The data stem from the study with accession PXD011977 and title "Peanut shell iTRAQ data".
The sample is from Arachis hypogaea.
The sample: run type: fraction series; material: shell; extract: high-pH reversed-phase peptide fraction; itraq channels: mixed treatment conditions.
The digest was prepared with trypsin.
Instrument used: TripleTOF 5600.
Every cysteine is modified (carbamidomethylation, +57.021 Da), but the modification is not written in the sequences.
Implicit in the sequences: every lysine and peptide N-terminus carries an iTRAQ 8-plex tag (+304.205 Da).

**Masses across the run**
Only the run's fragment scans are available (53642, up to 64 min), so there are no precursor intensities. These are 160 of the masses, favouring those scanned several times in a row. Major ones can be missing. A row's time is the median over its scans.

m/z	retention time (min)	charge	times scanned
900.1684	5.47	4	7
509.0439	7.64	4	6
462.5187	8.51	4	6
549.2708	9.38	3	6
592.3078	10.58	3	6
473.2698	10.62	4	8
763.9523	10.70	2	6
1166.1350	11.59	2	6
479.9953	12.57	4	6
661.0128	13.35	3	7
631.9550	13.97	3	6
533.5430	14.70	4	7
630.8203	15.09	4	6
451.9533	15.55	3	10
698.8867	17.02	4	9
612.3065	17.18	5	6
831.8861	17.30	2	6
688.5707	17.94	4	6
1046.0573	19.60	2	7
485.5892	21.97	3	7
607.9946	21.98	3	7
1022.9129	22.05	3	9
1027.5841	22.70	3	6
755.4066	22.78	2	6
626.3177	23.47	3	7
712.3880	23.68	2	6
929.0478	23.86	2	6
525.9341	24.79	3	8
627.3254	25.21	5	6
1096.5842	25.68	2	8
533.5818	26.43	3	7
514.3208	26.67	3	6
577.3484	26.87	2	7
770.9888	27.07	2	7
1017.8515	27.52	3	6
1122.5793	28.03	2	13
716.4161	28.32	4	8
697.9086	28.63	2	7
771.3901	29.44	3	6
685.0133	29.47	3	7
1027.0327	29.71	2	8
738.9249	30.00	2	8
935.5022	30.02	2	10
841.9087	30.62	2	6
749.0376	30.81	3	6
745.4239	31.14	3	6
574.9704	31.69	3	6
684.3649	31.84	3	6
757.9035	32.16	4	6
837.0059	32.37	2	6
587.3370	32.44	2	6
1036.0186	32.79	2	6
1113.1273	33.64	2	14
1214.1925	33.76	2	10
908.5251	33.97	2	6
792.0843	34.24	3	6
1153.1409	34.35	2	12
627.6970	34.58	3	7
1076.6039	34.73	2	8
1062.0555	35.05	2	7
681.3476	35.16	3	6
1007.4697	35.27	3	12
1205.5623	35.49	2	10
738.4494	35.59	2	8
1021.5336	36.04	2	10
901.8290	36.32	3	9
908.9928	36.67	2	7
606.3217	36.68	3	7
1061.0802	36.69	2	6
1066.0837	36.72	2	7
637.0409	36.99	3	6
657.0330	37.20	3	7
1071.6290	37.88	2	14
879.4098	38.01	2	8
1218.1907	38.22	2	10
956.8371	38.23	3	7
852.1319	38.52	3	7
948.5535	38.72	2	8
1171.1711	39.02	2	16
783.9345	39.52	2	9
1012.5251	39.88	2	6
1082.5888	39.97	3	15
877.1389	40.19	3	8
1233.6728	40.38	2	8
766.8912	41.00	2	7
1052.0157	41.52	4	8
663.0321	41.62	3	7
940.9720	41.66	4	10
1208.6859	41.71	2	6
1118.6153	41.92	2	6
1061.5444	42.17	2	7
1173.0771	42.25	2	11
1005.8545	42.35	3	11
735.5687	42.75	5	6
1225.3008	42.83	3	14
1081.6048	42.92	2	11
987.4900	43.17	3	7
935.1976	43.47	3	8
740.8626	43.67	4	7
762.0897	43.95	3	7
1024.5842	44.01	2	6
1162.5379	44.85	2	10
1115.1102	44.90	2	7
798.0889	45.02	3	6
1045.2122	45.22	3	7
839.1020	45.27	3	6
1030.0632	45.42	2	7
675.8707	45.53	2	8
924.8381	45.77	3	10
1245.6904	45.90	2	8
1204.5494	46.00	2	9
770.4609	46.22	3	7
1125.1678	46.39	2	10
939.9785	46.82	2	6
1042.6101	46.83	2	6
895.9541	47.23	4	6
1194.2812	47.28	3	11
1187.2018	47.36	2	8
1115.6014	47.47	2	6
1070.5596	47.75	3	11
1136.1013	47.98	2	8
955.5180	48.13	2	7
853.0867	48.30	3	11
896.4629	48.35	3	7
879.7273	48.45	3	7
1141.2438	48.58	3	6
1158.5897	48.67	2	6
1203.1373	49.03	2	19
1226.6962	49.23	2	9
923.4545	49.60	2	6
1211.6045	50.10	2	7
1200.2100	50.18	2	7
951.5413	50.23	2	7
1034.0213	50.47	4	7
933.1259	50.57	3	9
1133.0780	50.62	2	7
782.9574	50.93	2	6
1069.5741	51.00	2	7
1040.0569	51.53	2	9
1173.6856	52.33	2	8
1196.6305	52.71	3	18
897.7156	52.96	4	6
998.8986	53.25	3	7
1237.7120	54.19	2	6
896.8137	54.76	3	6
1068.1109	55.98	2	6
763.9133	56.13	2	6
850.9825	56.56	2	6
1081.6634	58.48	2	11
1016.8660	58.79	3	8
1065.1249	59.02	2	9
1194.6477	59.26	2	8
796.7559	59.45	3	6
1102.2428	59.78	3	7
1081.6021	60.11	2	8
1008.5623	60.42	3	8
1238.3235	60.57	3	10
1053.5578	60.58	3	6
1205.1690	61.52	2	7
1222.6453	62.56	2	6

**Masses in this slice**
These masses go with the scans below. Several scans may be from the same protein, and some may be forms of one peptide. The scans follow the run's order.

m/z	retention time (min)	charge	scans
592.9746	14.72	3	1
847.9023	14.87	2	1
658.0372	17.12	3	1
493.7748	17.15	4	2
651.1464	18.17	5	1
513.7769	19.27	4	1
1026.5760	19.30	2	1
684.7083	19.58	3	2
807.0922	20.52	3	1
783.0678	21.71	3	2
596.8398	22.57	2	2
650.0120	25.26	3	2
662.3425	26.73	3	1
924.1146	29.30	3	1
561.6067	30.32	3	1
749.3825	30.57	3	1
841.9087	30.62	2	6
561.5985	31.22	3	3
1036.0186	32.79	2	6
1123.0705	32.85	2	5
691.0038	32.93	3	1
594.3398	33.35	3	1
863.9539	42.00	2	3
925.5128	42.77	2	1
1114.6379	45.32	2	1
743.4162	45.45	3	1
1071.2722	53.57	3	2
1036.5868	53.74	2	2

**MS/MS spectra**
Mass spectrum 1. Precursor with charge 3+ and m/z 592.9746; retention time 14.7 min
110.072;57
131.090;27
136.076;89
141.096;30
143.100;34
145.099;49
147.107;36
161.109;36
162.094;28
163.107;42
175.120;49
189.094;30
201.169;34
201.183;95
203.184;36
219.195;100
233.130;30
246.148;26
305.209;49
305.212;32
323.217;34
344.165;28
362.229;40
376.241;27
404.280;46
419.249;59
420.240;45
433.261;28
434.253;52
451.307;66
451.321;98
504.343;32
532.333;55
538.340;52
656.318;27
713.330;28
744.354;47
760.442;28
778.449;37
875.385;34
Fragment assignments: {"y1 +R": 175.120, "y7++": 344.165, "y8 +G": 744.354, "y9 +M": 875.385, "b1 +E": 434.253, "b5": 760.442, "imm. H": 110.072, "cleaved tag": 305.209}
Candidates, best first:
- ELVGGAAMGGGHFGGR - probable, 90%
Protein: Glabrous enhancer-binding protein-like DBD domain-containing protein (Ahy_B06g081168, A0A444YKD7)

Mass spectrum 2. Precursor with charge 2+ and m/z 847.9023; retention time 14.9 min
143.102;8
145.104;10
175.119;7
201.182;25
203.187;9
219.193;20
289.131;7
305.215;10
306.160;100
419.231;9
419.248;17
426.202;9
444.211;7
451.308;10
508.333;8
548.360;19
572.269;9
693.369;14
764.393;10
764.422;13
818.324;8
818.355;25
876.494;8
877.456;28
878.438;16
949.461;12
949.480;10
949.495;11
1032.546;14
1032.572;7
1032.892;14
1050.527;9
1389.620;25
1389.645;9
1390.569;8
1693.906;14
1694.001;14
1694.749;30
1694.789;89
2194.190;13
Fragment assignments: {"y1 +R": 175.119, "y2 +M": 306.160, "b1 +N": 419.248, "y2-NH3": 289.131, "cleaved tag": 305.215}
Candidates, best first:
- NTLESYVYDMR - probable, 90%
Protein: Heat shock 70 kDa protein (Ahy_A01g004742, A0A445EWY8)

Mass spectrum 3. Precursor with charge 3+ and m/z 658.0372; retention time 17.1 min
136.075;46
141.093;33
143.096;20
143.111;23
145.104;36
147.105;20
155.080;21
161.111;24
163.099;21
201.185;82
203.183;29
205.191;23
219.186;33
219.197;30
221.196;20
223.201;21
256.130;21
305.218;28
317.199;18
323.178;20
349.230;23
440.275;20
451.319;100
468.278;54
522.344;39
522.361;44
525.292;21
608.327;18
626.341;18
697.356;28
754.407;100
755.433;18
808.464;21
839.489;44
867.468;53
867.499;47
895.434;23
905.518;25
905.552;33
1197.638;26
Fragment assignments: {"y1 +K": 451.319, "y2 +A": 522.361, "y6": 905.552, "b1 +Y": 468.278, "b2 +G": 525.292, "b3 +T": 626.341, "b5 +AG": 754.407, "b6 +L": 867.499, "y3-NH3++": 317.199, "b3-H2O": 608.327, "a1": 440.275, "internal PGT": 256.130, "imm. Y": 136.075}
Candidates, best first:
- YGTAGLLSPGTQAK - confident, 99%
Protein: 4-coumarate--CoA ligase-like (Ahy_A02g010053, A0A445EJ09)

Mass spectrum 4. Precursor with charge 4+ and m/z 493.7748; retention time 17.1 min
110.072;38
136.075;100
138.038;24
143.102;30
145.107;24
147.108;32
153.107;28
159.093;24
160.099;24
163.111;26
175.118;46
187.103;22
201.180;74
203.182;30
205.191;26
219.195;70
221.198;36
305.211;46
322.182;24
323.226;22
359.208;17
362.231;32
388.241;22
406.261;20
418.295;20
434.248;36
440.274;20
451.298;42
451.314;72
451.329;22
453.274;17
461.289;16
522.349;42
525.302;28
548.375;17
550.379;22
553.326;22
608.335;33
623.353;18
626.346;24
Same neutral mass as scan 3, in a different charge state and at about the same time. Recurring here: scan 3's b2, b3, y1 and y2.
Fragment assignments: {"y1 +K": 451.314, "y2 +A": 522.349, "y6++": 453.274, "y8++ +LS": 553.326, "b2 +YG": 525.302, "b3 +T": 626.346, "b3-H2O": 608.335, "a1": 440.274, "imm. Y": 136.075, "cleaved tag": 305.211}
Candidates, best first:
- YGTAGLLSPGTQAK - probable, 90%
Protein: 4-coumarate--CoA ligase-like (Ahy_A02g010053, A0A445EJ09)

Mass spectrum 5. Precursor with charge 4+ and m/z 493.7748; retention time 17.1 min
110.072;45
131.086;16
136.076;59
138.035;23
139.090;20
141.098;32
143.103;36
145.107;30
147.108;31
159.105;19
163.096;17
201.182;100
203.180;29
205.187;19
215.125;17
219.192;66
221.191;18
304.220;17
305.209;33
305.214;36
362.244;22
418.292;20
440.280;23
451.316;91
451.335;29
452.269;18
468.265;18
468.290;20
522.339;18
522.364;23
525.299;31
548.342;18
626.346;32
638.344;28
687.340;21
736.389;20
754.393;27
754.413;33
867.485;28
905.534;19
Same precursor as scan 4 and at about the same time. The peaks in common include that scan's b2, b3 and y1.
Fragment assignments: {"y1 +K": 451.316, "y2 +A": 522.364, "y6": 905.534, "b2 +YG": 525.299, "b3 +T": 626.346, "b5 +AG": 754.413, "b6 +L": 867.485, "b5-H2O": 736.389, "a1": 440.280, "imm. Y": 136.076, "cleaved tag": 305.214}
Candidates, best first:
- YGTAGLLSPGTQAK - confident, 99%
Protein: 4-coumarate--CoA ligase-like (Ahy_A02g010053, A0A445EJ09)

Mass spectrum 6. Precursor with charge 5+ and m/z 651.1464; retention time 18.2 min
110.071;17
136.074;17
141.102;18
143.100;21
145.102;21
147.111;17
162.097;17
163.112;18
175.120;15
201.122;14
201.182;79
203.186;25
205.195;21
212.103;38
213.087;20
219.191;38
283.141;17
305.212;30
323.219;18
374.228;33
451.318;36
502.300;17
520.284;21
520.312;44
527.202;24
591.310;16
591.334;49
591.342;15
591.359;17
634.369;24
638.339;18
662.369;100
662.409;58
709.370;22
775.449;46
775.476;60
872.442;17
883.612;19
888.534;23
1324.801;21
Fragment assignments: {"y1 +K": 451.318, "y2 +K": 883.612, "y6++": 662.409, "b2 +SQ": 520.312, "b3 +A": 591.342, "b4 +A": 662.369, "b5 +L": 775.449, "b6 +I": 888.534, "b2-H2O": 502.300, "internal PNA": 283.141, "cleaved tag": 305.212}
Candidates, best first:
- SQAALIQDDGVPNAEDPDIDKK - probable, 90%
Protein: Protein kinase domain-containing protein (Ahy_B05g074540, A0A444YZ99)

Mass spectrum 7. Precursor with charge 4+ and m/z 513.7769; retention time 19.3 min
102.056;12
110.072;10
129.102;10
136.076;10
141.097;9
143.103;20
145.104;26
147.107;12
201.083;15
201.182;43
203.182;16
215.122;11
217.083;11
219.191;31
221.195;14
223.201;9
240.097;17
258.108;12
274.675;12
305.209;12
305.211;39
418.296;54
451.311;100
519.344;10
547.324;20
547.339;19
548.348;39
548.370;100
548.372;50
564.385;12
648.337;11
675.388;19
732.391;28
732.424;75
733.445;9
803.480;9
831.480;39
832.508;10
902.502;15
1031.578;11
Fragment assignments: {"y1 +K": 451.311, "y2 +P": 548.370, "b1 +I": 418.296, "b2 +E": 547.339, "b3 +Q": 675.388, "b4 +G": 732.424, "b5 +V": 831.480, "b7 +AE": 1031.578, "a2": 519.344, "internal SE": 217.083, "internal EQ-H2O": 240.097, "internal EQ": 258.108, "imm. E": 102.056, "cleaved tag": 305.211}
Candidates, best first:
- IEQGVAEGSSEIPK - confident, 99%
Protein: CAF17 C-terminal domain-containing protein (Ahy_B05g079077, A0A444Z8X5)

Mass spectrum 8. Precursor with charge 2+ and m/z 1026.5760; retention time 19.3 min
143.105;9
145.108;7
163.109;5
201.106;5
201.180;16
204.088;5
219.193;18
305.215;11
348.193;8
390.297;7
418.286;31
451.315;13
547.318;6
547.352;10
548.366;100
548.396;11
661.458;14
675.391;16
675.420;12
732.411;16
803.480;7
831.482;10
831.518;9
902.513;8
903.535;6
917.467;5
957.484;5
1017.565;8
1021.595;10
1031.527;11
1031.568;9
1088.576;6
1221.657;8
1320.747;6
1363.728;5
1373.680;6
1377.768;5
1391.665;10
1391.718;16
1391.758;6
The same neutral mass as scan 7, at another charge and at about the same time. Recurring here: scan 7's b1, b3, b4, b5, b7, y1 and y2.
Fragment assignments: {"y1 +K": 451.315, "y2 +P": 548.366, "y3 +I": 661.458, "y7": 1021.595, "y9 +AE": 1221.657, "y10 +V": 1320.747, "y11 +G": 1377.768, "b1 +I": 418.286, "b3 +EQ": 675.391, "b4 +G": 732.411, "b5 +V": 831.482, "b6 +A": 902.513, "b7 +E": 1031.568, "b8 +G": 1088.576, "b11 +SSE": 1391.718, "b11-H2O": 1373.680, "a1": 390.297, "parent-H2O++": 1017.565}
Candidates, best first:
- IEQGVAEGSSEIPK - confident, 99%
Protein: CAF17 C-terminal domain-containing protein (Ahy_B05g079077, A0A444Z8X5)

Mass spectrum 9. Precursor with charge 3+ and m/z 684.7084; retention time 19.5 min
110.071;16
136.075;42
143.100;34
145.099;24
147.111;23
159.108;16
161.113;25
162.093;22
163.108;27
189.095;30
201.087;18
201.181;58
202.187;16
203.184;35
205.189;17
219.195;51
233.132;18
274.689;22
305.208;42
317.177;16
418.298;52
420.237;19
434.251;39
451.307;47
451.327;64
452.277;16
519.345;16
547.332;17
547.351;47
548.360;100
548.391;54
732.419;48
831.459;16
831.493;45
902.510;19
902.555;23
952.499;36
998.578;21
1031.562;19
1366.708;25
Same neutral mass as scan 7, at another charge and at about the same time. The peaks in common include scan 7's b1, b2, b4, b5 and b7.
Fragment assignments: {"y1 +K": 451.327, "y2++ +P": 274.689, "b1 +I": 418.298, "b2 +E": 547.332, "b4 +QG": 732.419, "b5 +V": 831.493, "b6 +A": 902.510, "b7 +E": 1031.562, "a2": 519.345}
Candidates, best first:
- IEQGVAEGSSEIPK - confident, 99%
Protein: CAF17 C-terminal domain-containing protein (Ahy_B05g079077, A0A444Z8X5)

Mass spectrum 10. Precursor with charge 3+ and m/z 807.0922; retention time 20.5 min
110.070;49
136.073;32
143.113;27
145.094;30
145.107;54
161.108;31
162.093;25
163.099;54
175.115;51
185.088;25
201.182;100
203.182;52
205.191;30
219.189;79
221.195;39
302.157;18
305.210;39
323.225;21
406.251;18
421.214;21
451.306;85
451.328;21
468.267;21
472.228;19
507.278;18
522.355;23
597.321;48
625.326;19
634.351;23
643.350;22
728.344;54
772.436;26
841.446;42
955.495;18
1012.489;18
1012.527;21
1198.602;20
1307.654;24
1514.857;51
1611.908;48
Fragment assignments: {"y1 +K": 451.306, "y4 +GYT": 772.436, "b1 +Y": 468.267, "b2 +E": 597.321, "b3 +M": 728.344, "b4 +L": 841.446, "b6 +GG": 955.495, "b7 +G": 1012.489, "imm. H": 110.070, "imm. Y": 136.073, "cleaved tag": 305.210}
Candidates, best first:
- YEMLGGGANVVNHGYTK picked at isotope +1 - likely, 70%
- YEMLGGGANVVN[Deamidated]HGYTK - unlikely, 10%
- YEMLGGGAN[Deamidated]VVNHGYTK - unlikely, 5%
The extra dalton could be deamidation or an isotope peak.
Protein: Aquaporin (Ahy_A03g012603, A0A445DTT0)

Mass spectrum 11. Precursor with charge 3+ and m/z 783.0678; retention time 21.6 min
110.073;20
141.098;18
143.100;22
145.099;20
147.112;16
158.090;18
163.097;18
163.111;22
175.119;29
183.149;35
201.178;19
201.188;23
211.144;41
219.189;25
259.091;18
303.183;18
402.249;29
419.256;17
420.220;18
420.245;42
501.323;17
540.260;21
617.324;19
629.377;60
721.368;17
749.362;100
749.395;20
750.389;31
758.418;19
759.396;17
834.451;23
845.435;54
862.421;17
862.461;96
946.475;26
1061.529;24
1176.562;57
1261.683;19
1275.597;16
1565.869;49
Fragment assignments: {"y1 +R": 175.119, "y2 +Q": 303.183, "y3 +V": 402.249, "y4 +V": 501.323, "y6 +GA": 629.377, "y7 +E": 758.418, "y8 +S": 845.435, "y10 +DT": 1061.529, "y11 +D": 1176.562, "y12 +V": 1275.597, "b1 +D": 420.245, "b4 +NTN": 749.362, "b5 +L": 862.461, "y1-NH3": 158.090, "b3-H2O": 617.324, "internal LP-CO": 183.149, "internal LP": 211.144}
Candidates, best first:
- DNTNLPLVDDTSEGAVVQR - confident, 99%
Protein: Protein kinase domain-containing protein (Ahy_B05g074540, A0A444YZ99)

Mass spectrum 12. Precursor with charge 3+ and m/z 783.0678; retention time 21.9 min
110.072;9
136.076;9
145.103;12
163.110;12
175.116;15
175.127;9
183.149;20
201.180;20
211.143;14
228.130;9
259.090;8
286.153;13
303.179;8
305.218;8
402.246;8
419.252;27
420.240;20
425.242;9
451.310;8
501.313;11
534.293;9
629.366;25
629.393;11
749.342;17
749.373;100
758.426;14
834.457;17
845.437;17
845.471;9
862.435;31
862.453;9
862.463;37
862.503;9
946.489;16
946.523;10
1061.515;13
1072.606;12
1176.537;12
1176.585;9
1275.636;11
Same precursor as scan 11 and at about the same time. The peaks in common include scan 11's y2, y3, y4, y6, y7, y8, y10 and y11.
Fragment assignments: {"y1 +R": 175.116, "y2 +Q": 303.179, "y3 +V": 402.246, "y4 +V": 501.313, "y6 +GA": 629.366, "y7 +E": 758.426, "y8 +S": 845.437, "y9 +T": 946.489, "y10 +D": 1061.515, "y11 +D": 1176.537, "y12 +V": 1275.636, "b1 +D": 420.240, "b2 +N": 534.293, "b4 +TN": 749.373, "b5 +L": 862.453, "b7 +PL": 1072.606, "y2-NH3": 286.153, "a5": 834.457, "internal LP-CO": 183.149, "internal LP": 211.143}
Candidates, best first:
- DNTNLPLVDDTSEGAVVQR - confident, 99%
Protein: Protein kinase domain-containing protein (Ahy_B05g074540, A0A444YZ99)

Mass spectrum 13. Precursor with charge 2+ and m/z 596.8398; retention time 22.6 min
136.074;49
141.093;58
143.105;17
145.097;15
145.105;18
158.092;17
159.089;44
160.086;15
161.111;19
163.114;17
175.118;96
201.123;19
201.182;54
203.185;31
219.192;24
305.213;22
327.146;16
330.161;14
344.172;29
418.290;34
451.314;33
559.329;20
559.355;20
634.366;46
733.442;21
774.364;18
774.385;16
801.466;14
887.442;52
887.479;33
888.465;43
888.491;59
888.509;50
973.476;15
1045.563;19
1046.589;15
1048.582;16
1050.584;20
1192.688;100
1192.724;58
Fragment assignments: {"y1 +R": 175.118, "y4 +VVW": 559.329, "y6 +LE": 801.466, "b3 +SLE": 634.366, "b4 +V": 733.442, "y1-NH3": 158.092, "y2-NH3": 344.172, "parent": 1192.688, "imm. W": 159.089, "cleaved tag": 305.213}
Candidates, best first:
- SLEVVWR - confident, 98%
Protein: Alpha-mannosidase (Ahy_A01g003960, A0A445EUB7)

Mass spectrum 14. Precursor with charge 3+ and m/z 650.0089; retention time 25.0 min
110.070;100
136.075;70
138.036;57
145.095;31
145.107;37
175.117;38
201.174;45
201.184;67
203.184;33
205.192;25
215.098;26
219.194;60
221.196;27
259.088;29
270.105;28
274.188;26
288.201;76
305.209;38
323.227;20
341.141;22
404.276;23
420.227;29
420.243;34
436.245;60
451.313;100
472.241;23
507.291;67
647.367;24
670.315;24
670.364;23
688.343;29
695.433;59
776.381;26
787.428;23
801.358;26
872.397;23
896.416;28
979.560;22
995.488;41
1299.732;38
Fragment assignments: {"y1 +K": 451.313, "y3 +PF": 695.433, "b1 +M": 436.245, "b2 +A": 507.291, "b5 +PGD": 776.381, "cleaved tag": 305.209}
Candidates, best first:
- MAPGDASFTAPFK - probable, 90%
Protein: Methyltransferase domain-containing protein (Ahy_B05g074628, A0A444YZD2)

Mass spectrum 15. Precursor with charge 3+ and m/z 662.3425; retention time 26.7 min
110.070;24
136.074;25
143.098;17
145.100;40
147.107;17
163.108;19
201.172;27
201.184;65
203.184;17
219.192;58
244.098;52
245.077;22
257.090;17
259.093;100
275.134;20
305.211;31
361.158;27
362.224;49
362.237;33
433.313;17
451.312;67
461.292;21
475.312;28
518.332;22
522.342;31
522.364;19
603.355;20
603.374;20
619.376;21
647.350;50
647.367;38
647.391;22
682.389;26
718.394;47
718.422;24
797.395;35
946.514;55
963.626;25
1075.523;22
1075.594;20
Fragment assignments: {"y1 +K": 451.312, "y2 +A": 522.364, "y3 +C": 682.389, "b1 +G": 362.237, "b3 +VG": 518.332, "b4 +E": 647.367, "b5 +A": 718.394, "b7 +LD": 946.514, "a2": 433.313, "a4": 619.376, "cleaved tag": 305.211}
Candidates, best first:
- GVGEALDEIDCAK - confident, 99%
Protein: Alpha-mannosidase (Ahy_A01g003960, A0A445EUB7)

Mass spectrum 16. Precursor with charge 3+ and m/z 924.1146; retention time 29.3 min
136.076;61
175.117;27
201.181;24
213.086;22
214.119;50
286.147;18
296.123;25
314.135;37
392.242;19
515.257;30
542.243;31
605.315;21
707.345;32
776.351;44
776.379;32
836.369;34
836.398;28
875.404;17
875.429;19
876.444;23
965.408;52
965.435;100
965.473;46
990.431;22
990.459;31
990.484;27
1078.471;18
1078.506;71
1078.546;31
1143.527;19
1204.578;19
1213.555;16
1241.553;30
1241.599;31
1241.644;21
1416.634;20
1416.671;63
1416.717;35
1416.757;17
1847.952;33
Fragment assignments: {"y1 +R": 175.117, "y7": 776.351, "y8 +V": 875.429, "y9 +D": 990.459, "y11 +TI": 1204.578, "y13 +PD": 1416.671, "b1 +S": 392.242, "b4 +GEE": 707.345, "b5 +E": 836.398, "b6 +E": 965.435, "b7 +L": 1078.506, "b8 +Y": 1241.599, "y2-NH3": 286.147, "internal PD": 213.086, "internal PDT-H2O": 296.123, "internal PDT": 314.135, "internal PDTID": 542.243, "imm. Y": 136.076}
Candidates, best first:
- SGEEEELYLPDTIDVGNSSQQR - confident, 99%
Protein: Ras-related protein Rab7 (Ahy_A07g035576, A0A445CE48)

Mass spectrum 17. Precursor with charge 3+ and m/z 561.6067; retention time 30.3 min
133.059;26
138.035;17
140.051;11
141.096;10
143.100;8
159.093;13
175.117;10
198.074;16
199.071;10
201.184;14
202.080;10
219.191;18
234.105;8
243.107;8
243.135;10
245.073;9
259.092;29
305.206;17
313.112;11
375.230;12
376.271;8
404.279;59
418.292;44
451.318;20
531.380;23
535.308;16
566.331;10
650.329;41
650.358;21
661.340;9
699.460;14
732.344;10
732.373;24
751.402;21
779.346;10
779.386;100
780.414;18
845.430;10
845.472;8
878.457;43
Fragment assignments: {"y1 +N": 133.059, "y2 +T": 234.105, "b1 +V": 404.279, "b2 +M": 535.308, "b3 +D": 650.358, "b4 +E": 779.386, "b5 +V": 878.457}
Candidates, best first:
- VMDEVLESNQTN - confident, 99%
Protein: Benzyl alcohol O-benzoyltransferase (Ahy_A09g044343, A0A445BJY0)

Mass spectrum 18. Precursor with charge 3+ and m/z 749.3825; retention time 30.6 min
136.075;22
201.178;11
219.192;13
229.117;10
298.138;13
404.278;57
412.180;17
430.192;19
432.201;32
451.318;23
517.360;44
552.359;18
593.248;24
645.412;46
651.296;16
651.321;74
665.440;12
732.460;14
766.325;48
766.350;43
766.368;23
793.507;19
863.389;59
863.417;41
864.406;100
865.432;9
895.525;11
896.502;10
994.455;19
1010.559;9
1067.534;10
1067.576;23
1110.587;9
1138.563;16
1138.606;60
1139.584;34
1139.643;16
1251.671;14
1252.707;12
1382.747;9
Fragment assignments: {"y6": 651.321, "y7 +N[Deamidated]": 766.350, "y8 +P": 863.389, "y8++": 432.201, "y9 +M": 994.455, "y16++": 864.406, "b1 +V": 404.278, "b2 +L": 517.360, "b3 +Q": 645.412, "b4 +S": 732.460, "b5 +Y": 895.525, "imm. Y": 136.075}
Candidates, best first:
- VLQSYNGAIMPN[Deamidated]GGQSFR picked at isotope +2 - possible, 55%
- VLQSYN[Deamidated]GAIMPNGGQSFR picked at isotope +2 - unlikely, 10%
Protein: RRM domain-containing protein (Ahy_B04g069425, A0A444ZCM0), if the peptide is right

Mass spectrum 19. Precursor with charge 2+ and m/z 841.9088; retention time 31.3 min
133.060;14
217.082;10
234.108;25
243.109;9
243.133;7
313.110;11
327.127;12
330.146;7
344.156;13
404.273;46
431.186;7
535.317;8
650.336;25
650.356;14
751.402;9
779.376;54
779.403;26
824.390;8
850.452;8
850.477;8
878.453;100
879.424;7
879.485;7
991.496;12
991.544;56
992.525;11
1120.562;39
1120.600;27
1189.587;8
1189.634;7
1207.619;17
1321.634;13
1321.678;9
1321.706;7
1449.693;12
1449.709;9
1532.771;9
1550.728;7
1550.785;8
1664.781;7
Same neutral mass as scan 17, at another charge. The peaks in common include that scan's b1, b2, b3, b4, b5, y1 and y2.
Fragment assignments: {"y1 +N": 133.060, "y2 +T": 234.108, "b1 +V": 404.273, "b2 +M": 535.317, "b3 +D": 650.356, "b4 +E": 779.403, "b5 +V": 878.453, "b6 +L": 991.544, "b7 +E": 1120.600, "b8 +S": 1207.619, "b9 +N": 1321.678, "b10 +Q": 1449.709, "b11 +T": 1550.785, "y2-NH3": 217.082, "y3-H2O": 344.156, "b8-H2O": 1189.587, "b11-H2O": 1532.771, "a4": 751.402, "internal NQ": 243.109, "internal LE": 243.133, "internal SNQT": 431.186}
Candidates, best first:
- VMDEVLESNQTN - confident, 99%
Protein: Benzyl alcohol O-benzoyltransferase (Ahy_A09g044343, A0A445BJY0)

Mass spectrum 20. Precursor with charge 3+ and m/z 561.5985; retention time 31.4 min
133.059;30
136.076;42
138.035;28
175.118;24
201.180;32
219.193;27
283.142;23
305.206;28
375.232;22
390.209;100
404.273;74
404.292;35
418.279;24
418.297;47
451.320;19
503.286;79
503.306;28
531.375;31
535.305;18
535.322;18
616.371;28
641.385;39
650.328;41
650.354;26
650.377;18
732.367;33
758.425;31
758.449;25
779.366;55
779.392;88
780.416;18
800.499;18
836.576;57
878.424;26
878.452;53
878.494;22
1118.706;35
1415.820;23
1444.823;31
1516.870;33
The same precursor as scan 17. Recurring here: scan 17's b1, b3, b4, b5 and y1.
Fragment assignments: {"y1 +N": 133.059, "b1 +V": 404.273, "b2 +M": 535.322, "b3 +D": 650.354, "b4 +E": 779.392, "b5 +V": 878.452}
Candidates, best first:
- VMDEVLESNQTN - confident, 99%
Protein: Benzyl alcohol O-benzoyltransferase (Ahy_A09g044343, A0A445BJY0)

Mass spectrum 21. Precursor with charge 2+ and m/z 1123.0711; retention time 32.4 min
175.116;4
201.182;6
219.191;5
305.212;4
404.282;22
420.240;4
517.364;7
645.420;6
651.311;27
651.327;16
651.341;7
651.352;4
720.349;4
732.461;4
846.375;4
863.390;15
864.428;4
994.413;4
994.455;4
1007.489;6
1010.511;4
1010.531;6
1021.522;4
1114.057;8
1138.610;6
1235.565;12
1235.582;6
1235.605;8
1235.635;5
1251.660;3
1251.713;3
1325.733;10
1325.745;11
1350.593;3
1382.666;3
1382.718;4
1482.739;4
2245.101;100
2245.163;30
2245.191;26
Fragment assignments: {"y1 +R": 175.116, "y6": 651.327, "y8 +PN[Deamidated]": 863.390, "y9 +M": 994.455, "y12 +GAI": 1235.582, "b1 +V": 404.282, "b2 +L": 517.364, "b3 +Q": 645.420, "b4 +S": 732.461, "y8-NH3": 846.375, "parent-NH3++": 1114.057, "cleaved tag": 305.212}
Candidates, best first:
- VLQSYNGAIMPN[Deamidated]GGQSFR picked at isotope +1 - likely, 80%
Protein: RRM domain-containing protein (Ahy_B04g069425, A0A444ZCM0), if the peptide is right

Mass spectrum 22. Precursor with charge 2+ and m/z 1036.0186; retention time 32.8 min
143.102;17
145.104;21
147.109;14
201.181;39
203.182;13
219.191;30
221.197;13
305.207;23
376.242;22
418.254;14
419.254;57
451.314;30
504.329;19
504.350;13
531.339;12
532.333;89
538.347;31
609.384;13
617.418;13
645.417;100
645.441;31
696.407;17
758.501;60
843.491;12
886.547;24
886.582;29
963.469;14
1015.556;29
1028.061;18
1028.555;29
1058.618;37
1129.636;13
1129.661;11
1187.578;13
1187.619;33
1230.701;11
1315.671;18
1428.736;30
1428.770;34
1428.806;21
Fragment assignments: {"y8": 963.469, "b1 +A": 376.242, "b9-H2O": 1187.619}
Candidates, best first:
- AMSNIEASPEGFNMLR - possible, 60%
Protein: Ubiquitin domain-containing protein (Ahy_A01g003876, A0A445EU36), if the peptide is right

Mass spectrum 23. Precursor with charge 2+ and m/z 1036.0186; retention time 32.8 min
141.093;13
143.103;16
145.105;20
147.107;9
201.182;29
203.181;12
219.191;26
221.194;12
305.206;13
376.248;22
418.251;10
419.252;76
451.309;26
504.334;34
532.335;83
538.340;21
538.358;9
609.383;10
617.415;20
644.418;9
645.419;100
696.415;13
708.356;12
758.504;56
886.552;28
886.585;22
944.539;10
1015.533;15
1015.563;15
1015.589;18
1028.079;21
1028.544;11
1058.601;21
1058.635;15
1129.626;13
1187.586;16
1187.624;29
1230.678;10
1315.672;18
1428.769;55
Fragment assignments: {"y3 +MLR": 419.252, "b1 +A": 376.248, "b4 +MSN": 708.356, "b9-H2O": 1187.586}
Candidates, best first:
- AMSNIEASPEGFNMLR - possible, 60%
Protein: Ubiquitin domain-containing protein (Ahy_A01g003876, A0A445EU36), if the peptide is right

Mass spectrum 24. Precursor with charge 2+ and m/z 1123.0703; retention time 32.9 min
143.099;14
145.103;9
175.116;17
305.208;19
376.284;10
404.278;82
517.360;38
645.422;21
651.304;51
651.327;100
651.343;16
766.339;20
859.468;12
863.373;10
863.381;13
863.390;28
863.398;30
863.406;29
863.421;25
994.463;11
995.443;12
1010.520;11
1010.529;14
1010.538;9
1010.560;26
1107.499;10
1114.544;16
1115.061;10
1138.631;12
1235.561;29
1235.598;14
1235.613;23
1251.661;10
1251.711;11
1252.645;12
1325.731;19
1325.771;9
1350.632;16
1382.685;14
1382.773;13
Fragment assignments: {"y1 +R": 175.116, "y6": 651.327, "y7 +N[Deamidated]": 766.339, "y8 +P": 863.398, "y12": 1235.598, "b1 +V": 404.278, "b2 +L": 517.360, "b3 +Q": 645.422, "a1": 376.284}
Candidates, best first:
- VLQSYNGAIMPN[Deamidated]GGQSFR picked at isotope +1 - possible, 45%
Protein: RRM domain-containing protein (Ahy_B04g069425, A0A444ZCM0), if the peptide is right

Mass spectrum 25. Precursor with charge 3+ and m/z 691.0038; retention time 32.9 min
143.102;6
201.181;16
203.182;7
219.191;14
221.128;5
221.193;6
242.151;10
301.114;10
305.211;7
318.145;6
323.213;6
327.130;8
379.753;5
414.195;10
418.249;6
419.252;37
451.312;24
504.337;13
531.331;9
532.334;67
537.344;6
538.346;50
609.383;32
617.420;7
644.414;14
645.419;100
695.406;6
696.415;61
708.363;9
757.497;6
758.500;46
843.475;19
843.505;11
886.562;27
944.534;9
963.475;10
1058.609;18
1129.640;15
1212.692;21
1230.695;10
Fragment assignments: {"y8": 963.475, "b4": 708.363, "cleaved tag": 305.211}
Candidates, best first:
- AMSNIEASPEGFNMLR - possible, 60%
- DMEAPPGGVDDMTK - unlikely, 5%
The fragments do not clearly separate these candidates.
Protein: Ubiquitin domain-containing protein (Ahy_A01g003876, A0A445EU36), if the peptide is right
Probably co-isolated: NLILQGDATFSASK, charge 3, m/z 691.72; its peaks: y3 609.383, b3 645.419, y4 696.415, b5 886.562, y6 944.534, b7 1058.609, b9 1230.695

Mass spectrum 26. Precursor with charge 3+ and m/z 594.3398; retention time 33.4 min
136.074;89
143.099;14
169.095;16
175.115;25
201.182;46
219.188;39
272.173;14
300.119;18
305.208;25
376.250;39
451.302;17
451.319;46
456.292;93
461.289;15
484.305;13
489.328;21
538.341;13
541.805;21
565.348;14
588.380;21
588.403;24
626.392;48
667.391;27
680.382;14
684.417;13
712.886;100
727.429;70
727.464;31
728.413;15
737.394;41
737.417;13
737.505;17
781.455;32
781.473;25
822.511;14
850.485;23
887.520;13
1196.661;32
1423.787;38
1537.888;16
Fragment assignments: {"y2 +PR": 272.173, "y6": 684.417, "y7 +P": 781.455, "b1 +A": 376.250, "b2 +I": 489.328, "b3 +V": 588.403, "b6 +PSD": 887.520, "y5-NH3": 538.341}
Candidates, best first:
- AIVPSDIPEAVIPR - probable, 90%
Protein: Uncharacterized protein (Ahy_B02g061011, A0A445AJZ7)

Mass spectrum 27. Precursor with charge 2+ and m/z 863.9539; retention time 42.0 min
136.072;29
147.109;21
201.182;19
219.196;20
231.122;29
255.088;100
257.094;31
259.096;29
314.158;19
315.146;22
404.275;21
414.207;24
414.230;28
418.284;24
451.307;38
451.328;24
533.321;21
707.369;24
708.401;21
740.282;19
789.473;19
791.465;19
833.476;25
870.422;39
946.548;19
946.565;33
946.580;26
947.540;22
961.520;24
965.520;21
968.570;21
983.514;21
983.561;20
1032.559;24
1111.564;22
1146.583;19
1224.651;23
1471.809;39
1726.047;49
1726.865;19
Fragment assignments: none
Candidates, best first: unknown

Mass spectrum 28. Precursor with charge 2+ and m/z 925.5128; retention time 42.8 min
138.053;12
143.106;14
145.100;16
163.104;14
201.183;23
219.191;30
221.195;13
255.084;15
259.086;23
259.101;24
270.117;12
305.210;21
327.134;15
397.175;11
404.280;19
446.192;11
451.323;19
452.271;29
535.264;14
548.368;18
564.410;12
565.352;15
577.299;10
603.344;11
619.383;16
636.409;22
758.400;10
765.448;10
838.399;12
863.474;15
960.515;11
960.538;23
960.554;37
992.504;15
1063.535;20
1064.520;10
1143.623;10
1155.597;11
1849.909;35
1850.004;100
Fragment assignments: {"y1 +K": 451.323, "y2 +I": 564.410, "y7": 1143.623, "b3 +FLA": 636.409, "b8": 1155.597}
Candidates, best first:
- FLAAGDEFMIK - probable, 90%
Protein: CTLH domain-containing protein (Ahy_A01g001235, A0A445EMG6)

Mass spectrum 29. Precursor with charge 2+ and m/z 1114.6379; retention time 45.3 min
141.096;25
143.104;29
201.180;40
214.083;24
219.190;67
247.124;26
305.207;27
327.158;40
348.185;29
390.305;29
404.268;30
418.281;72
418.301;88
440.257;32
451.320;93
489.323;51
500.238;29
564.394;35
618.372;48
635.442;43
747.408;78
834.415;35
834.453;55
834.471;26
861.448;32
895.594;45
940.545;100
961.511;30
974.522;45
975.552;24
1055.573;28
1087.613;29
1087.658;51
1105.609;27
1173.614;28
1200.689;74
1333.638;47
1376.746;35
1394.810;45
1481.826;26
Fragment assignments: {"y1 +K": 451.320, "y2 +L": 564.394, "y3 +A": 635.442, "y5 +FI": 895.594, "y10": 1394.810, "y11 +S": 1481.826, "b1 +L": 418.301, "b3 +AE": 618.372, "b4 +E": 747.408, "b5 +S": 834.453, "a1": 390.305, "parent-H2O++": 1105.609}
Candidates, best first:
- LAEESPSLSDFIALK - confident, 99%
Protein: Lipoyl synthase, mitochondrial (LIP1, A0A444Y6F7)

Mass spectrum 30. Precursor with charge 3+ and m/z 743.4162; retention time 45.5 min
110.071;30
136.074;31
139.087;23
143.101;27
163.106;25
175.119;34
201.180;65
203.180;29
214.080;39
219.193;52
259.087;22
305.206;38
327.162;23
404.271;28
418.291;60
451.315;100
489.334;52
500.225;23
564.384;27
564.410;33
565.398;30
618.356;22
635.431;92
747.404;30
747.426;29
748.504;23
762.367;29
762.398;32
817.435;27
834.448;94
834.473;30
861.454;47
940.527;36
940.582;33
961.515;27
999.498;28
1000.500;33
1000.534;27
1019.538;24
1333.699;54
The same neutral mass as scan 29, in a different charge state and at about the same time. Shared peaks include scan 29's b1, b4, b5, y1 and y3.
Fragment assignments: {"y1 +K": 451.315, "y2 +L": 564.410, "y3 +A": 635.431, "b1 +L": 418.291, "b2 +A": 489.334, "b4 +EE": 747.426, "b5 +S": 834.448, "b10": 1333.699, "y13-H2O++": 861.454, "b7-H2O": 1000.534}
Candidates, best first:
- LAEESPSLSDFIALK - confident, 99%
Protein: Lipoyl synthase, mitochondrial (LIP1, A0A444Y6F7)

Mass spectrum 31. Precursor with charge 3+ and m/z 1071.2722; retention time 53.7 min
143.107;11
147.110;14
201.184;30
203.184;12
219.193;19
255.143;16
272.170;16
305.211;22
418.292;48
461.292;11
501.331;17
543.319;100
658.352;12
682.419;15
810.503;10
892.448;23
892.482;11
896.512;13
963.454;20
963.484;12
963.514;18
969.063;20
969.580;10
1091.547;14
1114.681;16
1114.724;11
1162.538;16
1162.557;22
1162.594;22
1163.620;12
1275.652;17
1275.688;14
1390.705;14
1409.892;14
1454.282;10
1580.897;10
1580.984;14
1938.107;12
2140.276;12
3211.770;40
Fragment assignments: {"y2 +PR": 272.170, "y5 +SLA": 543.319, "y6 +D": 658.352, "y8 +YA": 892.448, "y9 +A": 963.484, "y10 +Q": 1091.547, "y11 +A": 1162.594, "y12 +I": 1275.652, "y13 +D": 1390.705, "b1 +L": 418.292, "b3 +TY": 682.419, "b4 +K": 1114.724, "b7 +PVV": 1409.892, "b9 +GN": 1580.984, "b12++ +LQD": 969.063, "y2-NH3": 255.143, "b2-H2O": 501.331, "parent": 3211.770, "cleaved tag": 305.211}
Candidates, best first:
- LTYKPVVGNLQDIAQAYADSLAPR - confident, 99%
Protein: Delta(24)-sterol reductase (Ahy_B03g067855, A0A445A7Z2)

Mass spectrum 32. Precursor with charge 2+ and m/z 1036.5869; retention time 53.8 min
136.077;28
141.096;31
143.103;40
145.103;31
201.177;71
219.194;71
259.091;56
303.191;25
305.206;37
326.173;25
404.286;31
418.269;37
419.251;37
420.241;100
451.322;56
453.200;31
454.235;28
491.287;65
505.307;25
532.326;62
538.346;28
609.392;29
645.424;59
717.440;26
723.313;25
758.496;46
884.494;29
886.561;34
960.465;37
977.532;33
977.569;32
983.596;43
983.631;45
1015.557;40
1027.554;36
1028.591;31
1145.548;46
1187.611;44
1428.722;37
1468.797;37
Fragment assignments: {"y13": 1468.797, "b1 +N": 419.251, "parent-NH3++": 1027.554, "imm. Y": 136.077}
Candidates, best first:
- NAIAQALVFYYPLAGR picked at isotope +1 - possible, 50%
- N[Deamidated]AIAQALVFYYPLAGR - unlikely, 5%
- EASKLFNSLGELR - unlikely, 5%
Protein: Benzyl alcohol O-benzoyltransferase (Ahy_A09g044343, A0A445BJY0), if the peptide is right

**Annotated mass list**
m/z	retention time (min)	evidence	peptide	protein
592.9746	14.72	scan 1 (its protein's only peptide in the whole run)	ELVGGAAMGGGHFGGR	Glabrous enhancer-binding protein-like DBD domain-containing protein (A0A444YKD7) (rests on one peptide)
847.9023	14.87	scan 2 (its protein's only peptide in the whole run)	NTLESYVYDMR	Heat shock 70 kDa protein (A0A445EWY8) (rests on one peptide)
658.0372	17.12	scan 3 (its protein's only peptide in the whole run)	YGTAGLLSPGTQAK	4-coumarate--CoA ligase-like (A0A445EJ09) (rests on one peptide)
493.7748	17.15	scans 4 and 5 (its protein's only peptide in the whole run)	YGTAGLLSPGTQAK	4-coumarate--CoA ligase-like (A0A445EJ09) (rests on one peptide)
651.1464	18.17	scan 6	SQAALIQDDGVPNAEDPDIDKK	Protein kinase domain-containing protein (A0A444YZ99)
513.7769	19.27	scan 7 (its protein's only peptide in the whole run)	IEQGVAEGSSEIPK	CAF17 C-terminal domain-containing protein (A0A444Z8X5) (rests on one peptide)
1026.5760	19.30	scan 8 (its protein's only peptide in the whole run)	IEQGVAEGSSEIPK	CAF17 C-terminal domain-containing protein (A0A444Z8X5) (rests on one peptide)
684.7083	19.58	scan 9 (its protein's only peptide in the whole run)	IEQGVAEGSSEIPK	CAF17 C-terminal domain-containing protein (A0A444Z8X5) (rests on one peptide)
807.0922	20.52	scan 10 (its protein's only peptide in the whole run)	YEMLGGGANVVNHGYTK picked at isotope +1 (uncertain)	Aquaporin (A0A445DTT0) (rests on one peptide)
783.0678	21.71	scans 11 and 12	DNTNLPLVDDTSEGAVVQR	Protein kinase domain-containing protein (A0A444YZ99)
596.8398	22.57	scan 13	SLEVVWR	Alpha-mannosidase (A0A445EUB7)
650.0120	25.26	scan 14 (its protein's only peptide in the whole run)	MAPGDASFTAPFK	Methyltransferase domain-containing protein (A0A444YZD2) (rests on one peptide)
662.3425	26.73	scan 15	GVGEALDEIDCAK	Alpha-mannosidase (A0A445EUB7)
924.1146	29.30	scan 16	SGEEEELYLPDTIDVGNSSQQR	Ras-related protein Rab7 (A0A445CE48)
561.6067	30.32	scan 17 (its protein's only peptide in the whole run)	VMDEVLESNQTN	Benzyl alcohol O-benzoyltransferase (A0A445BJY0) (rests on one peptide)
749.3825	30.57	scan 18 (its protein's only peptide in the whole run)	VLQSYNGAIMPN[Deamidated]GGQSFR picked at isotope +2 (uncertain)	RRM domain-containing protein (A0A444ZCM0), if the peptide is right (rests on one peptide)
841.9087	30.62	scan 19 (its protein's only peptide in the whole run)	VMDEVLESNQTN	Benzyl alcohol O-benzoyltransferase (A0A445BJY0) (rests on one peptide)
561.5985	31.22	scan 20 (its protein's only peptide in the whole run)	VMDEVLESNQTN	Benzyl alcohol O-benzoyltransferase (A0A445BJY0) (rests on one peptide)
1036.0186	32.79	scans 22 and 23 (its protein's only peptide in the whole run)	AMSNIEASPEGFNMLR (uncertain)	Ubiquitin domain-containing protein (A0A445EU36), if the peptide is right (rests on one peptide)
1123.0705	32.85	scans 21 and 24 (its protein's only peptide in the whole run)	VLQSYNGAIMPN[Deamidated]GGQSFR picked at isotope +1 (uncertain)	RRM domain-containing protein (A0A444ZCM0), if the peptide is right (rests on one peptide)
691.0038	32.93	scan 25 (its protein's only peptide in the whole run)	AMSNIEASPEGFNMLR (uncertain)	Ubiquitin domain-containing protein (A0A445EU36), if the peptide is right (rests on one peptide)
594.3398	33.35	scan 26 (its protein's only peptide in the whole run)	AIVPSDIPEAVIPR	Uncharacterized protein (A0A445AJZ7) (rests on one peptide)
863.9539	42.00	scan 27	unlabelled	-
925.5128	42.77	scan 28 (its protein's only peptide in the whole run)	FLAAGDEFMIK	CTLH domain-containing protein (A0A445EMG6) (rests on one peptide)
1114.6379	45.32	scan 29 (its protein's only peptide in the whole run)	LAEESPSLSDFIALK	LIP1 (rests on one peptide)
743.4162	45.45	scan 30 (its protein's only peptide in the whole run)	LAEESPSLSDFIALK	LIP1 (rests on one peptide)
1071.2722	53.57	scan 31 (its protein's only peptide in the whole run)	LTYKPVVGNLQDIAQAYADSLAPR	Delta(24)-sterol reductase (A0A445A7Z2) (rests on one peptide)
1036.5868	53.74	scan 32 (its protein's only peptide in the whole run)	NAIAQALVFYYPLAGR picked at isotope +1 (uncertain)	Benzyl alcohol O-benzoyltransferase (A0A445BJY0), if the peptide is right (rests on one peptide)

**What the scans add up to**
- Scans 6, 11 and 12: 2 peptides of Protein kinase domain-containing protein (Ahy_B05g074540, A0A444YZ99). These scans cover residues 372-393 and 542-560 of its 696 residues.
- Scans 13 and 15: 2 peptides of Alpha-mannosidase (Ahy_A01g003960, A0A445EUB7). These scans cover residues 231-237 and 840-852 of its 1031 residues.